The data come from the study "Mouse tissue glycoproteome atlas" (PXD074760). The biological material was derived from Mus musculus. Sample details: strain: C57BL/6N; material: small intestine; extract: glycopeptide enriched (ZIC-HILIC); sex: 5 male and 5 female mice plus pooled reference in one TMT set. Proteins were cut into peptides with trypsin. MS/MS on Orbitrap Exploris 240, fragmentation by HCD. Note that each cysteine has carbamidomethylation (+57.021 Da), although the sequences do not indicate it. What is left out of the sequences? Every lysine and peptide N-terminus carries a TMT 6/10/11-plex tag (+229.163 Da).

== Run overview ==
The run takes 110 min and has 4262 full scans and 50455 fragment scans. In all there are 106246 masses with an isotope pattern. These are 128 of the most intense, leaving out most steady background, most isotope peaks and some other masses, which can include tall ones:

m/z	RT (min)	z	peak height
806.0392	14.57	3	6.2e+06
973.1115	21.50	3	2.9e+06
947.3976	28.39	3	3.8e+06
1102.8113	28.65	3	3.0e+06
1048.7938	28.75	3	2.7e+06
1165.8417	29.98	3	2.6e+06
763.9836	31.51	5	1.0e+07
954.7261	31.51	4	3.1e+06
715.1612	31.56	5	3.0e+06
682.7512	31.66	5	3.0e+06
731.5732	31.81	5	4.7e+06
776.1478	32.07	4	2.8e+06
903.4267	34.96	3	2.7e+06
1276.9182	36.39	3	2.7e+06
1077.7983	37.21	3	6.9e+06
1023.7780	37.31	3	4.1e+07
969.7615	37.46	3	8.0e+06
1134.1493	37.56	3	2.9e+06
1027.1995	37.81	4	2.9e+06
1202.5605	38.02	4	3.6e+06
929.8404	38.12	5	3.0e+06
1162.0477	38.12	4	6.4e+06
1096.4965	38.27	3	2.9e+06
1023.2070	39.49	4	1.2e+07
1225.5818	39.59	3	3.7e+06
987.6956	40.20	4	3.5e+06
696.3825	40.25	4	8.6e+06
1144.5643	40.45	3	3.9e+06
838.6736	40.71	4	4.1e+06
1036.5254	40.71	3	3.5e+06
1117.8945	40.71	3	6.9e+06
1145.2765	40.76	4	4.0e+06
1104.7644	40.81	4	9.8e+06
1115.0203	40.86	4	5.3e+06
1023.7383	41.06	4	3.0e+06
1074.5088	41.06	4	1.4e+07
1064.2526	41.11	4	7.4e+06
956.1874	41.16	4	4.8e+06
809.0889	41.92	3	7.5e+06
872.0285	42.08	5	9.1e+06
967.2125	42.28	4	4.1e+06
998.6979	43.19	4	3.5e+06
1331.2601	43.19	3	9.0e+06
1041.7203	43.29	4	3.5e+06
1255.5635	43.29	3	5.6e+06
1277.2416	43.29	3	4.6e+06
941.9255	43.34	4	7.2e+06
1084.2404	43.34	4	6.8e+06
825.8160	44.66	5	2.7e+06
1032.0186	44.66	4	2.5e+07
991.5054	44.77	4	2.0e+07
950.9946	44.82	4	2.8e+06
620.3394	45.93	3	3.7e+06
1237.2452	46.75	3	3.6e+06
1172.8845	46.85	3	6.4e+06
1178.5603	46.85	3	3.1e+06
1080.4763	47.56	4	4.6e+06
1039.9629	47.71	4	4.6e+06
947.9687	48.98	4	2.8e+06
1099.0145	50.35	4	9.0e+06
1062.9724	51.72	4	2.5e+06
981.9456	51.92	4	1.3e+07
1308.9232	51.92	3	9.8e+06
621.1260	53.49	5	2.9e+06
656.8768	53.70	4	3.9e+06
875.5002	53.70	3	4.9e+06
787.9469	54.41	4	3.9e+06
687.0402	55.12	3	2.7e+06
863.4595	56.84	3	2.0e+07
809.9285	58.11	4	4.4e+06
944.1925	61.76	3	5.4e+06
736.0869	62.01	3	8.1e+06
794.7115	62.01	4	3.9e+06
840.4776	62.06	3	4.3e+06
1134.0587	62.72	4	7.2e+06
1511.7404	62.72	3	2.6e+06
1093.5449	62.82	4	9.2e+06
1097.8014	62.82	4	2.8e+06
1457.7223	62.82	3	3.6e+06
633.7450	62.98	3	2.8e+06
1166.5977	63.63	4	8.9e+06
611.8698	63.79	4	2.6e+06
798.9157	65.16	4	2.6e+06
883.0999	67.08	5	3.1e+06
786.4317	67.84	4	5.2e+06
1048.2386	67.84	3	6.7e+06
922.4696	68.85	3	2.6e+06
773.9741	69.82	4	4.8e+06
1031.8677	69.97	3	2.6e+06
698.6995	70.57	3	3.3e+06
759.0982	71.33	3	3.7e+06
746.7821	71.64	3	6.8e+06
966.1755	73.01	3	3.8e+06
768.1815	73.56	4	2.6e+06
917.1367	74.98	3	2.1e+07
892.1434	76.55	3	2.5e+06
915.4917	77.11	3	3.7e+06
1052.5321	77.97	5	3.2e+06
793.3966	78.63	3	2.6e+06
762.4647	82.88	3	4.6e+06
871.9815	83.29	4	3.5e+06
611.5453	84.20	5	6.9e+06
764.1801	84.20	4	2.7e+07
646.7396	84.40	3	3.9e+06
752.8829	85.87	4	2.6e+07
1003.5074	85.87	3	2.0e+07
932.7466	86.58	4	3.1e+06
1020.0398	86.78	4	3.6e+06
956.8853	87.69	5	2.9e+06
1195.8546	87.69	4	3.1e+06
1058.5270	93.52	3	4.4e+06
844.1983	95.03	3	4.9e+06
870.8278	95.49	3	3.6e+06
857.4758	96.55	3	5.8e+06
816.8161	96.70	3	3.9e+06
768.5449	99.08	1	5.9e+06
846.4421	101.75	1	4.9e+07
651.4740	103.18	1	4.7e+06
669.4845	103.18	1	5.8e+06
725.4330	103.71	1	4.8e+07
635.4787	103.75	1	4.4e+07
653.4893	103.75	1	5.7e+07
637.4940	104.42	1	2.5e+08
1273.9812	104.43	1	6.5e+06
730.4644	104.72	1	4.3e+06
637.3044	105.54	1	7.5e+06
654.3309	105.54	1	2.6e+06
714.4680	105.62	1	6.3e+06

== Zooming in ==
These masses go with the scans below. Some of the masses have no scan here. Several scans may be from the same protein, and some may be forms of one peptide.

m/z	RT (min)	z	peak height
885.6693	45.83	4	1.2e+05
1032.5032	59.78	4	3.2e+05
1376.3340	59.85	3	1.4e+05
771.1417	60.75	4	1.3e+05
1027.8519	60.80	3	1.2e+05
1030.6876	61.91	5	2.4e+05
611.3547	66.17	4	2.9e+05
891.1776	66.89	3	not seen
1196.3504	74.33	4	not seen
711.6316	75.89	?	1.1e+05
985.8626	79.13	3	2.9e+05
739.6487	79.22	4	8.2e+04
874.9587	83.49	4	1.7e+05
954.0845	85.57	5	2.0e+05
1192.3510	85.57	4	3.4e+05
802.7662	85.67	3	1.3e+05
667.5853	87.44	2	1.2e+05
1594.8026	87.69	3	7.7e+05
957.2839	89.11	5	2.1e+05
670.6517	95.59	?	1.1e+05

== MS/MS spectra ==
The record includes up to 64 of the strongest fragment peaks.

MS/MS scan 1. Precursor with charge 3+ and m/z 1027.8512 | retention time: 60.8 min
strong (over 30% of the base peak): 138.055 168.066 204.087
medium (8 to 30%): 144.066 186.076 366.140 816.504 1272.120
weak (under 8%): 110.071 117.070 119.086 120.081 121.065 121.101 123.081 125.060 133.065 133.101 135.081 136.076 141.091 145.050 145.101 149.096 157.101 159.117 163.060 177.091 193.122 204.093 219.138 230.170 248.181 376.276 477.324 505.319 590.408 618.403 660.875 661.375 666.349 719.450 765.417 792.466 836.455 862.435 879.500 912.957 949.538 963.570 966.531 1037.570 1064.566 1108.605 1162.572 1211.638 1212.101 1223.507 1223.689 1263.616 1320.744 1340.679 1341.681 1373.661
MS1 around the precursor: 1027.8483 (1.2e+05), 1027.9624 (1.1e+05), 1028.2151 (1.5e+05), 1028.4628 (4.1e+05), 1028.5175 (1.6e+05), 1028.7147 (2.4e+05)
Possible peptides:
1. LCYVALDFENEMATAASSSSLEKS (prob. 90%)
From: Actin, aortic smooth muscle (Acta2, P62737) (or a close relative)
Marked peaks:
ion	m/z
y_5+	792.466
y_6+	879.500
y_7+	966.531
b_3+	666.349
b_4+	765.417
b_5+	836.455
b_6+	949.538
b_7+	1064.566
b_8+	1211.638
b_9+	1340.679
F immonium	120.081
Y immonium	136.076
whole tag	230.170
b_9+ M+1	1341.681

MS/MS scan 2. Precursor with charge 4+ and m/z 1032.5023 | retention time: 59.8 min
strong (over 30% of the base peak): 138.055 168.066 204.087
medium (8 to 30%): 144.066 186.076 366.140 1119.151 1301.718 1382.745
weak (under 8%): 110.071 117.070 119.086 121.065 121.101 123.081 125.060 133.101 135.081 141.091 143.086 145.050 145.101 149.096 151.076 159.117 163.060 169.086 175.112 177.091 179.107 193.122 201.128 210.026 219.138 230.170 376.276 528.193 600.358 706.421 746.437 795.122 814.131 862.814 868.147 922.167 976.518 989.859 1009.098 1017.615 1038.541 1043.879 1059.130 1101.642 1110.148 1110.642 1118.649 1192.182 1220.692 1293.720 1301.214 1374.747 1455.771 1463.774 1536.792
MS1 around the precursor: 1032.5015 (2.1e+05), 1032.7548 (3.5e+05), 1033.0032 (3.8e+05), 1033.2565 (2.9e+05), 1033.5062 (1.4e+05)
Possible peptides: unknown

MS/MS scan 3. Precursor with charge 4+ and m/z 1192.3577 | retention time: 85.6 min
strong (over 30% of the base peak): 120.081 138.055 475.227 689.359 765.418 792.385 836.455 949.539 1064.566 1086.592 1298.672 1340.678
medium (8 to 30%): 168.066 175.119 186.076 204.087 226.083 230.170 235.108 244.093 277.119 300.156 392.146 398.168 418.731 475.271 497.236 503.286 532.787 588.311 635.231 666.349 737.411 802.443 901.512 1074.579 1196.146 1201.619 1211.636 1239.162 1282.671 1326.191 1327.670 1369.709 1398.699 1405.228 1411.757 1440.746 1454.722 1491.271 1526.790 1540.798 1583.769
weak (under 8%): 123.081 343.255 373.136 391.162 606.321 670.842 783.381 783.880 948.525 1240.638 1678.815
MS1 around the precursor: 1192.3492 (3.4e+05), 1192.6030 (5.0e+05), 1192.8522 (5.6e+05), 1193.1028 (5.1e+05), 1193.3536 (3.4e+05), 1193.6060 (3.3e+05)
Relative to scan 1, this peptide measures about 1684.87 Da heavier. Shared peaks include that scan's b_3+, b_4+, b_5+, b_6+, b_7+, b_8+ and b_9+.
Possible peptides:
1. LCYVALDFENEMATAASSSSLEKSYELPDGQVITIGNER (prob. 99%)
From: Actin, aortic smooth muscle (Acta2, P62737) (or a close relative)
Marked peaks:
ion	m/z
y_1+	175.119
y_4+	475.227
y_5+	588.311
y_6+	689.359
y_7+	802.443
y_8+	901.512
y_10+	1086.592
y_11+	1201.619
y_12+	1298.672
y_13+	1411.757
y_14+	1540.798
y_17++	1074.579
y_20++	1239.162
y_21++	1282.671
y_22++	1326.191
y_23++	1369.709
y_24++	1405.228
y_25++	1440.746
y_26++	1491.271
y_27++	1526.790
b_1+	343.255
b_2+	503.286
b_3+	666.349
b_4+	765.418
b_5+	836.455
b_6+	949.539
b_7+	1064.566
b_8+	1211.636
b_9+	1340.678
b_10+	1454.722
b_11+	1583.769
int EN-H2O	226.083
int EN	244.093
int FE	277.119
int ALD	300.156
int ENE	373.136
int FEN	391.162
int DFE	392.146
int PDGQ	398.168
int PDGQV	497.236
F immonium	120.081
whole tag	230.170

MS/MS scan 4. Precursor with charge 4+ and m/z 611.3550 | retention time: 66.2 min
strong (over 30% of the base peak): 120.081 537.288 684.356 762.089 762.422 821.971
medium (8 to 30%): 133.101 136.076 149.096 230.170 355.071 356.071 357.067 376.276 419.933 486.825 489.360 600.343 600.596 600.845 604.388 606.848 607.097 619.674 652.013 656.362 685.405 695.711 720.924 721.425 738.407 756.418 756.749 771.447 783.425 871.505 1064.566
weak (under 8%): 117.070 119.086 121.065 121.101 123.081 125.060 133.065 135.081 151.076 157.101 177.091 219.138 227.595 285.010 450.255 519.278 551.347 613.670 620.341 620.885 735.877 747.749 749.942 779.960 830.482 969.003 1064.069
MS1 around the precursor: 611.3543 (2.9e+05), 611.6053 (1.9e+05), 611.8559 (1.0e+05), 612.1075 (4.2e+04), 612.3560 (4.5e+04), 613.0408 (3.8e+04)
Possible peptides:
1. GYSFVTTAEREIVRDIK (prob. 99%)
From: Actin, aortic smooth muscle (Acta2, P62737) (or a close relative)
Marked peaks:
ion	m/z
y_1+	376.276
y_2+	489.360
y_3+	604.388
y_6++	486.825
y_7++	551.347
y_8+++	419.933
y_11++	779.960
y_12++	830.482
b_2+	450.255
b_3+	537.288
b_4+	684.356
b_5+	783.425
b_11++	735.877
b_14+++	613.670
b_15+++	652.013
y_8-NH3++	620.885
y_9-NH3++	685.405
y_10-NH3++	720.924
y_11-NH3++	771.447
y_12-NH3++	821.971
y_13-NH3++	871.505
b_3-H2O+	519.278
b_15-NH3++	969.003
a_4+	656.362
p-H2O++++	606.848
p-NH3++++	607.097
F immonium	120.081
Y immonium	136.076
whole tag	230.170
y_10-NH3++ M+1	721.425

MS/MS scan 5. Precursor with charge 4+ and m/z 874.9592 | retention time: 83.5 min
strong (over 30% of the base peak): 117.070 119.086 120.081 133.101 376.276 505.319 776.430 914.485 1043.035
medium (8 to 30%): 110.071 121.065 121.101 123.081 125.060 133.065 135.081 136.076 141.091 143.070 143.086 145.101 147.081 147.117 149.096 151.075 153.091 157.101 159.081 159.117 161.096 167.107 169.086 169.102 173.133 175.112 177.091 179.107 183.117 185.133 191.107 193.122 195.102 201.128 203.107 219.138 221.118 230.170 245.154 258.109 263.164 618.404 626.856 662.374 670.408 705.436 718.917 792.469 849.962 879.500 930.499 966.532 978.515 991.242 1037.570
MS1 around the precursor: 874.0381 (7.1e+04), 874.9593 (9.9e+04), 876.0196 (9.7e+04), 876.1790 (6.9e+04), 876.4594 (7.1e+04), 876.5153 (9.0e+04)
Possible peptides:
1. EKLCYVALDFENEM(+15.99)ATAASSSSLEK (prob. 90%)
From: Actin, aortic smooth muscle (Acta2, P62737) (or a close relative)
Marked peaks:
ion	m/z
y_1+	376.276
y_2+	505.319
y_3+	618.404
y_4+	705.436
y_5+	792.469
y_6+	879.500
y_7+	966.532
y_8+	1037.570
F immonium	120.081
Y immonium	136.076
whole tag	230.170

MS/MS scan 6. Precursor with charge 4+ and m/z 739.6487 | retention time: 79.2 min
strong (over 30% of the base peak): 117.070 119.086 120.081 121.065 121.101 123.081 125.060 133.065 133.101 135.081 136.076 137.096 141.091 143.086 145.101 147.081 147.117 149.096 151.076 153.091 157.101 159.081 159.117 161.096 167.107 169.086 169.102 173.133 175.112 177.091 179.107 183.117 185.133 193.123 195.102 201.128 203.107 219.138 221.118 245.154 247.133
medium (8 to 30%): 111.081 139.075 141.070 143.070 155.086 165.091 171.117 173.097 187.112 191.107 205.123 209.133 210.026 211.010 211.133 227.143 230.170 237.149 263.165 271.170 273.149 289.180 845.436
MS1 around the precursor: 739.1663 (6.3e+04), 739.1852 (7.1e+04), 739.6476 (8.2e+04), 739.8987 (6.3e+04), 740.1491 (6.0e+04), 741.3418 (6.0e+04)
Possible peptides:
1. GVWSGEYNFEKEEELVELLAR (prob. 60%)
2. GDVMVTCYHKGGQGTDRTLVFR (prob. 5%)
3. none of these (prob. 35%)
Different peptides fit this precursor.
From: Unconventional myosin-VIIb (Myo7b, Q99MZ6), if the peptide is right
Marked peaks for the first candidate:
ion	m/z
b_6+	845.436
F immonium	120.081
Y immonium	136.076
whole tag	230.170

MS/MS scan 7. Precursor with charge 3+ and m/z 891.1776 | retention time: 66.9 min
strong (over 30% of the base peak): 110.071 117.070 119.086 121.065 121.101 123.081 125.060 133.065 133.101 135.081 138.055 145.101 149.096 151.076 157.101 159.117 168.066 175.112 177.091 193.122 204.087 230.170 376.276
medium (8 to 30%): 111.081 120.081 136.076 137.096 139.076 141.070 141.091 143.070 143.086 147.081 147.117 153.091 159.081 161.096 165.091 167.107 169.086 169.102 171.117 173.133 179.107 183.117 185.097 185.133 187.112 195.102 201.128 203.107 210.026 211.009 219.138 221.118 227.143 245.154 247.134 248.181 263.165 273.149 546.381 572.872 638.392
Possible peptides:
1. KIETITMIYDCEGLGLK (prob. 90%)
From: SEC14-like protein 2 (Sec14l2, Q99J08)
Marked peaks:
ion	m/z
y_1+	376.276
y_3+	546.381
b_6++	572.872
b_7++	638.392
Y immonium	136.076
whole tag	230.170

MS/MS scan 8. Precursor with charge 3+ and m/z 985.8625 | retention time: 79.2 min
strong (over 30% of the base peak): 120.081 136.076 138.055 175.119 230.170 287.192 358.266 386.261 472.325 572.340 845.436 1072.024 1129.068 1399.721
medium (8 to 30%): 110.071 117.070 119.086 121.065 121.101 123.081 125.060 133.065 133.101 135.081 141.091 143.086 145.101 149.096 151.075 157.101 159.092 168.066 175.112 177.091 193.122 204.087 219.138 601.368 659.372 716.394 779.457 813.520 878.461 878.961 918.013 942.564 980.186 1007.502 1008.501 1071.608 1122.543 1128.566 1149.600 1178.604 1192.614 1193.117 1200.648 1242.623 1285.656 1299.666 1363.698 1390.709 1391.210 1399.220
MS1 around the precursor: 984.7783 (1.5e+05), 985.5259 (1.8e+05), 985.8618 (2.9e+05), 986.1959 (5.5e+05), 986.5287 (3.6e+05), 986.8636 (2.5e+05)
Possible peptides:
1. GVWSGEYNFEKEEELVELLAR (prob. 99%)
From: Unconventional myosin-VIIb (Myo7b, Q99MZ6)
Marked peaks:
ion	m/z
y_1+	175.119
y_4+	472.325
y_5+	601.368
y_7+	813.520
y_8+	942.564
y_9+	1071.608
y_10+	1200.648
y_11++	779.457
y_18++	1192.614
y_19++	1285.656
b_1+	287.192
b_2+	386.261
b_3+	572.340
b_4+	659.372
b_5+	716.394
b_6+	845.436
b_7+	1008.501
b_8+	1122.543
b_11++	878.461
b_13++	1007.502
b_14++	1072.024
b_15++	1128.566
b_17++	1242.623
a_2+	358.266
p-NH3+++	980.186
F immonium	120.081
Y immonium	136.076
W immonium	159.092
whole tag	230.170
b_11++ M+1	878.961
b_15++ M+1	1129.068
y_18++ M+1	1193.117

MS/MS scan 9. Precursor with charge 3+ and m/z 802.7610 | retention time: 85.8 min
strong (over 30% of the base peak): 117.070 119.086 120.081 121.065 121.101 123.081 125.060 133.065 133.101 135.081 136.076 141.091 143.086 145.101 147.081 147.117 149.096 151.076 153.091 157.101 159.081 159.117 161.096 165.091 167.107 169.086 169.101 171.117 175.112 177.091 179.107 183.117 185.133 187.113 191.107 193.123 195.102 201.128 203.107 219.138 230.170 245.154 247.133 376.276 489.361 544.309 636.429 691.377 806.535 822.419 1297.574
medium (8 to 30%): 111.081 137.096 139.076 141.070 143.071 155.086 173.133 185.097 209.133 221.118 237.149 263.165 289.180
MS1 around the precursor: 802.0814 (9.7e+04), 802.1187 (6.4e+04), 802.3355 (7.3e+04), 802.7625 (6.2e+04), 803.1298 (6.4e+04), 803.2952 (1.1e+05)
Possible peptides:
1. WQFMSEGSDVGFGIFLK (prob. 99%)
From: SEC14-like protein 2 (Sec14l2, Q99J08)
Marked peaks:
ion	m/z
y_1+	376.276
y_2+	489.361
y_3+	636.429
y_5+	806.535
b_2+	544.309
b_3+	691.377
b_4+	822.419
b_9+	1297.574
F immonium	120.081
whole tag	230.170

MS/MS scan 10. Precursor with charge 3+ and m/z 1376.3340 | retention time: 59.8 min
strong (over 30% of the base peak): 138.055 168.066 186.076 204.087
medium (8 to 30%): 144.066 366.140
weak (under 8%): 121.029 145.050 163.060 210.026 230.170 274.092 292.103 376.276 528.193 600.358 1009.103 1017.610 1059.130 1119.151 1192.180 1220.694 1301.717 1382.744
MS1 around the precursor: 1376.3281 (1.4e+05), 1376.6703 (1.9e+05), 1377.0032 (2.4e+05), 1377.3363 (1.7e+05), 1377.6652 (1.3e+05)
Possible peptides: not identified

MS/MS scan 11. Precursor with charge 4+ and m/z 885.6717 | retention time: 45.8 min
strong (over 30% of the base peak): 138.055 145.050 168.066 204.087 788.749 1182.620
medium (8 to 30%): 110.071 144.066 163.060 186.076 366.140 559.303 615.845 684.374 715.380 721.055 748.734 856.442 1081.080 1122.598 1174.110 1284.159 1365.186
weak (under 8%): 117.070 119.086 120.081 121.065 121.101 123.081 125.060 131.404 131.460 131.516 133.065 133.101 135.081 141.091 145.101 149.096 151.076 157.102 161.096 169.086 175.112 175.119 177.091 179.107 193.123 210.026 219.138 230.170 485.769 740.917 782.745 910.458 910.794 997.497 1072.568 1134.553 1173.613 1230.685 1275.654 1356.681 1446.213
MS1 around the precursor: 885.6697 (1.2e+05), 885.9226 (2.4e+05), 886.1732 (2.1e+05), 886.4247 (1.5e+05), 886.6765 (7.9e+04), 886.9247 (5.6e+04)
Possible peptides:
1. RNPSANTFLHLNASSFR plus an N-glycan near 1379 Da; its composition is open (prob. 90%)
From: Hyaluronidase-2 (Hyal2, O35632)
Marked peaks:
ion	m/z
y_1+	175.119
b_7++	485.769
b_8++	559.303
b_9+	1230.685
b_9++	615.845
b_10++	684.374
b_11++	740.917
y_10-H2O+	1173.613
y_11-NH3+	1275.654
HexNAc fragment oxonium	138.055
HexNAc fragment oxonium	144.066
HexNAc-2H2O oxonium	168.066
HexNAc-H2O oxonium	186.076
HexNAc oxonium	204.087
HexHexNAc oxonium	366.140
Y0+++	721.055
Y1+++	788.749
Y2+++	856.442
Y3+++	910.458
Y0++	1081.080
Y1++	1182.620
Y2++	1284.159
Y3++	1365.186
Y4++	1446.213
H immonium	110.071
F immonium	120.081
whole tag	230.170
Y3+++ M+1	910.794

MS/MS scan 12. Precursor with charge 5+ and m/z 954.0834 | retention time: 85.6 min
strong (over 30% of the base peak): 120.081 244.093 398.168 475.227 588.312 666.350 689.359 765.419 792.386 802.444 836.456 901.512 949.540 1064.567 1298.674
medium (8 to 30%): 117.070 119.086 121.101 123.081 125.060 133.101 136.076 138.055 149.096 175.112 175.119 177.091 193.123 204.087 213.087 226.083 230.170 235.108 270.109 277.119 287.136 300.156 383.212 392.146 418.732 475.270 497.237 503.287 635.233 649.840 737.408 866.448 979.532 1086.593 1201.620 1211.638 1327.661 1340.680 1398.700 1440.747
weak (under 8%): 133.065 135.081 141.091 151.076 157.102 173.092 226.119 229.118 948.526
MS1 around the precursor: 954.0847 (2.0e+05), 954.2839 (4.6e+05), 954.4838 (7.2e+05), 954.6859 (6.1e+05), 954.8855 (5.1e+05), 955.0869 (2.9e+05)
The same neutral mass as scan 3, at another charge and at about the same time. Shared peaks include scan 3's y_5+, y_6+, y_7+, y_8+, y_10+, y_11+, y_12+ and y_25++.
Possible peptides:
1. LCYVALDFENEMATAASSSSLEKSYELPDGQVITIGNER (prob. 90%)
From: Actin, aortic smooth muscle (Acta2, P62737) (or a close relative)
Marked peaks:
ion	m/z
y_1+	175.119
y_4+	475.227
y_5+	588.312
y_6+	689.359
y_7+	802.444
y_8+	901.512
y_10+	1086.593
y_11+	1201.620
y_12+	1298.674
y_12++	649.840
y_25++	1440.747
b_2+	503.287
b_3+	666.350
b_4+	765.419
b_5+	836.456
b_6+	949.540
b_7+	1064.567
b_8+	1211.638
b_9+	1340.680
y_2-NH3+	287.136
int AT	173.092
int PD	213.087
int EN-H2O	226.083
int LD	229.118
int EN	244.093
int PDG	270.109
int FE	277.119
int ALD	300.156
int DFE	392.146
int PDGQ	398.168
int PDGQV	497.237
int EKSY	737.408
F immonium	120.081
Y immonium	136.076
whole tag	230.170

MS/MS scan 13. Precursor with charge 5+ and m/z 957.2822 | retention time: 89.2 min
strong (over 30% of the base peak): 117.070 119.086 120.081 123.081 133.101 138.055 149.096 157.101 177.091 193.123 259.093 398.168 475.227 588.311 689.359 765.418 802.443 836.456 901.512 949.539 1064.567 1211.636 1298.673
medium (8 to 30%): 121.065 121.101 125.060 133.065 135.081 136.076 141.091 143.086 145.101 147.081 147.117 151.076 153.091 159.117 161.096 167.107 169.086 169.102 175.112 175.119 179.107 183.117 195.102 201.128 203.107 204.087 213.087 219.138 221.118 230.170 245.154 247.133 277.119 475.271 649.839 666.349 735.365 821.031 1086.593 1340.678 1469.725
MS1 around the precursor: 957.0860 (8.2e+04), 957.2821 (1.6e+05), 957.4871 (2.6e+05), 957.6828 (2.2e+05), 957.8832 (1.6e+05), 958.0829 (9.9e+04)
Compared with scan 3, this peptide measures about 15.97 Da heavier. The peaks in common include that scan's y_1+, y_4+, y_5+, y_6+, y_7+, y_8+, y_10+ and y_12+.
Possible peptides:
1. LCYVALDFENEM(+15.99)ATAASSSSLEKSYELPDGQVITIGNER (prob. 90%)
From: Actin, aortic smooth muscle (Acta2, P62737) (or a close relative)
Marked peaks:
ion	m/z
y_1+	175.119
y_4+	475.227
y_5+	588.311
y_6+	689.359
y_7+	802.443
y_8+	901.512
y_10+	1086.593
y_12+	1298.673
y_12++	649.839
b_3+	666.349
b_4+	765.418
b_5+	836.456
b_6+	949.539
b_7+	1064.567
b_8+	1211.636
b_9+	1340.678
int PD	213.087
int FE	277.119
int PDGQ	398.168
F immonium	120.081
Y immonium	136.076
whole tag	230.170

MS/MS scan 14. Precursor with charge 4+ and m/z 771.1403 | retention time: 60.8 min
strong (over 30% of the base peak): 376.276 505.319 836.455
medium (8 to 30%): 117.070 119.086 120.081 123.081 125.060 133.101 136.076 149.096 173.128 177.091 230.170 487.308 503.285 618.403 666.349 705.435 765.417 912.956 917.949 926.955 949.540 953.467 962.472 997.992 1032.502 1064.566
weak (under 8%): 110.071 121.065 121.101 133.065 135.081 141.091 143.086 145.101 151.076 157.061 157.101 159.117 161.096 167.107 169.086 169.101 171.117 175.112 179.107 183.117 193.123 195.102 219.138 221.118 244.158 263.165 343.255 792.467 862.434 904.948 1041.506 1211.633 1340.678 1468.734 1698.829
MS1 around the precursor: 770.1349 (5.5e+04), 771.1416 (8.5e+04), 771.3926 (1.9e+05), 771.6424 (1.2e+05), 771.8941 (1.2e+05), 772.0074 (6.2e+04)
The same neutral mass as scan 1, in a different charge state and at about the same time. The peaks in common include that scan's b_3+, b_4+, b_5+, b_6+, b_7+, b_8+, b_9+ and y_5+.
Possible peptides:
1. LCYVALDFENEMATAASSSSLEKS (prob. 90%)
From: Actin, aortic smooth muscle (Acta2, P62737) (or a close relative)
Marked peaks:
ion	m/z
y_4+	705.435
y_5+	792.467
b_1+	343.255
b_2+	503.285
b_3+	666.349
b_4+	765.417
b_5+	836.455
b_6+	949.540
b_7+	1064.566
b_8+	1211.633
b_9+	1340.678
F immonium	120.081
Y immonium	136.076
whole tag	230.170

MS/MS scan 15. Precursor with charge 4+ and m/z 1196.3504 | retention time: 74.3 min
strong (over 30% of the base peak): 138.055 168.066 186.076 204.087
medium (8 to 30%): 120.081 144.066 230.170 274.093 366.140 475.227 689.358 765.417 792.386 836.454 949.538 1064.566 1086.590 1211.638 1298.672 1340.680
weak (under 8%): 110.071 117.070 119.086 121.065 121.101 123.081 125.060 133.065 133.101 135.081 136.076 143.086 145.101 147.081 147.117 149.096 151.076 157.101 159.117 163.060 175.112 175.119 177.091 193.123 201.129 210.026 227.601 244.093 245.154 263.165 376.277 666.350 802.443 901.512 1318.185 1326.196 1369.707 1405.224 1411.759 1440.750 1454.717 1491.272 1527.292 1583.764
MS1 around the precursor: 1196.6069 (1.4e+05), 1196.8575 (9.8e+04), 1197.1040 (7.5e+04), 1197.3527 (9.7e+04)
The same neutral mass as scan 13, in a different charge state, but 15 min earlier. The peaks in common include that scan's b_9+, y_1+, y_4+, y_6+, y_7+, y_8+, y_10+ and y_12+.
Possible peptides:
1. LCYVALDFENEM(+15.99)ATAASSSSLEKSYELPDGQVITIGNER (prob. 99%)
From: Actin, aortic smooth muscle (Acta2, P62737) (or a close relative)
Marked peaks:
ion	m/z
y_1+	175.119
y_4+	475.227
y_6+	689.358
y_7+	802.443
y_8+	901.512
y_10+	1086.590
y_12+	1298.672
y_13+	1411.759
y_22++	1326.196
y_23++	1369.707
y_24++	1405.224
y_25++	1440.750
y_26++	1491.272
b_3+	666.350
b_4+	765.417
b_5+	836.454
b_6+	949.538
b_7+	1064.566
b_8+	1211.638
b_9+	1340.680
b_10+	1454.717
b_11+	1583.764
F immonium	120.081
Y immonium	136.076
whole tag	230.170

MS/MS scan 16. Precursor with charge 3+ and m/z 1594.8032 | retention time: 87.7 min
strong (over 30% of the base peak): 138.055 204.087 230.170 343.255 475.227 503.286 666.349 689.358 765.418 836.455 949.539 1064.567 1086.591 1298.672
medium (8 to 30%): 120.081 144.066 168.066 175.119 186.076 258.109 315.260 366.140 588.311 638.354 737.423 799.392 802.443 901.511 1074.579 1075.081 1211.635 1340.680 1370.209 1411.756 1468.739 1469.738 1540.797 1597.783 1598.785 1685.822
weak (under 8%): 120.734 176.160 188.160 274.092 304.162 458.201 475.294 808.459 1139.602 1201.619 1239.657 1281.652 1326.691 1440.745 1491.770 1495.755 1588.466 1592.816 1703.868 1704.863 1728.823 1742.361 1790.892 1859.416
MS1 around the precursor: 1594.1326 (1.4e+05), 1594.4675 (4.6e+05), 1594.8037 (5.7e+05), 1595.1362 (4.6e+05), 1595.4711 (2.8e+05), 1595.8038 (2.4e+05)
The same neutral mass as scan 13, in a different charge state. Recurring here: that scan's y_1+, y_4+, y_5+, y_6+, y_7+, y_8+, y_10+ and y_12+.
Possible peptides:
1. LCYVALDFENEM(+15.99)ATAASSSSLEKSYELPDGQVITIGNER (prob. 99%)
From: Actin, aortic smooth muscle (Acta2, P62737) (or a close relative)
Marked peaks:
ion	m/z
y_1+	175.119
y_2+	304.162
y_4+	475.227
y_5+	588.311
y_6+	689.358
y_7+	802.443
y_8+	901.511
y_10+	1086.591
y_11+	1201.619
y_12+	1298.672
y_13+	1411.756
y_14+	1540.797
y_15+	1703.868
y_16+	1790.892
y_17++	1074.579
y_25++	1440.745
b_1+	343.255
b_2+	503.286
b_3+	666.349
b_4+	765.418
b_5+	836.455
b_6+	949.539
b_7+	1064.567
b_8+	1211.635
b_9+	1340.680
y_4-NH3+	458.201
y_12-NH3+	1281.652
a_1+	315.260
a_2+	475.294
a_3+	638.354
a_4+	737.423
a_5+	808.459
F immonium	120.081
whole tag	230.170
y_17++ M+1	1075.081
y_15+ M+1	1704.863

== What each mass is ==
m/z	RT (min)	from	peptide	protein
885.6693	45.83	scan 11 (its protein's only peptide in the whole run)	RNPSANTFLHLNASSFR, glycosylated (about 1379 Da of glycan, composition uncertain)	Hyal2 (rests on one peptide)
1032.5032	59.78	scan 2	unlabelled	-
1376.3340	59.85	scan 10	unlabelled	-
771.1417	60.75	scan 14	LCYVALDFENEMATAASSSSLEKS	Acta2 (or a close relative)
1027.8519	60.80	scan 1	LCYVALDFENEMATAASSSSLEKS	Acta2 (or a close relative)
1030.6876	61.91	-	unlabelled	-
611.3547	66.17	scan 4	GYSFVTTAEREIVRDIK	Acta2 (or a close relative)
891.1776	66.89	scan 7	KIETITMIYDCEGLGLK	Sec14l2
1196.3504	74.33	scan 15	LCYVALDFENEM(+15.99)ATAASSSSLEKSYELPDGQVITIGNER	Acta2 (or a close relative)
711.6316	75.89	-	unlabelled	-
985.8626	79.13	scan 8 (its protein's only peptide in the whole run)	GVWSGEYNFEKEEELVELLAR	Myo7b (rests on one peptide)
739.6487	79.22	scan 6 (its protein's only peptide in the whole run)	GVWSGEYNFEKEEELVELLAR (uncertain)	Myo7b, if the peptide is right (rests on one peptide)
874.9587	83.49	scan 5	EKLCYVALDFENEM(+15.99)ATAASSSSLEK	Acta2 (or a close relative)
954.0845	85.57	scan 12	LCYVALDFENEMATAASSSSLEKSYELPDGQVITIGNER	Acta2 (or a close relative)
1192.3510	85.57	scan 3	LCYVALDFENEMATAASSSSLEKSYELPDGQVITIGNER	Acta2 (or a close relative)
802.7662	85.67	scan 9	WQFMSEGSDVGFGIFLK	Sec14l2
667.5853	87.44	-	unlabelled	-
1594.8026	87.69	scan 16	LCYVALDFENEM(+15.99)ATAASSSSLEKSYELPDGQVITIGNER	Acta2 (or a close relative)
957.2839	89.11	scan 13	LCYVALDFENEM(+15.99)ATAASSSSLEKSYELPDGQVITIGNER	Acta2 (or a close relative)
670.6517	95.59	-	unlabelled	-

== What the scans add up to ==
- Scans 1, 3, 4, 5, 12, 13, 14, 15 and 16: 4 peptides of Actin, aortic smooth muscle (Acta2, P62737). These scans cover residues 199-256 of its 377 residues. Each could also come from a close relative.
- Scans 7 and 9: 2 peptides of SEC14-like protein 2 (Sec14l2, Q99J08). These scans cover residues 145-161 and 305-321 of its 403 residues.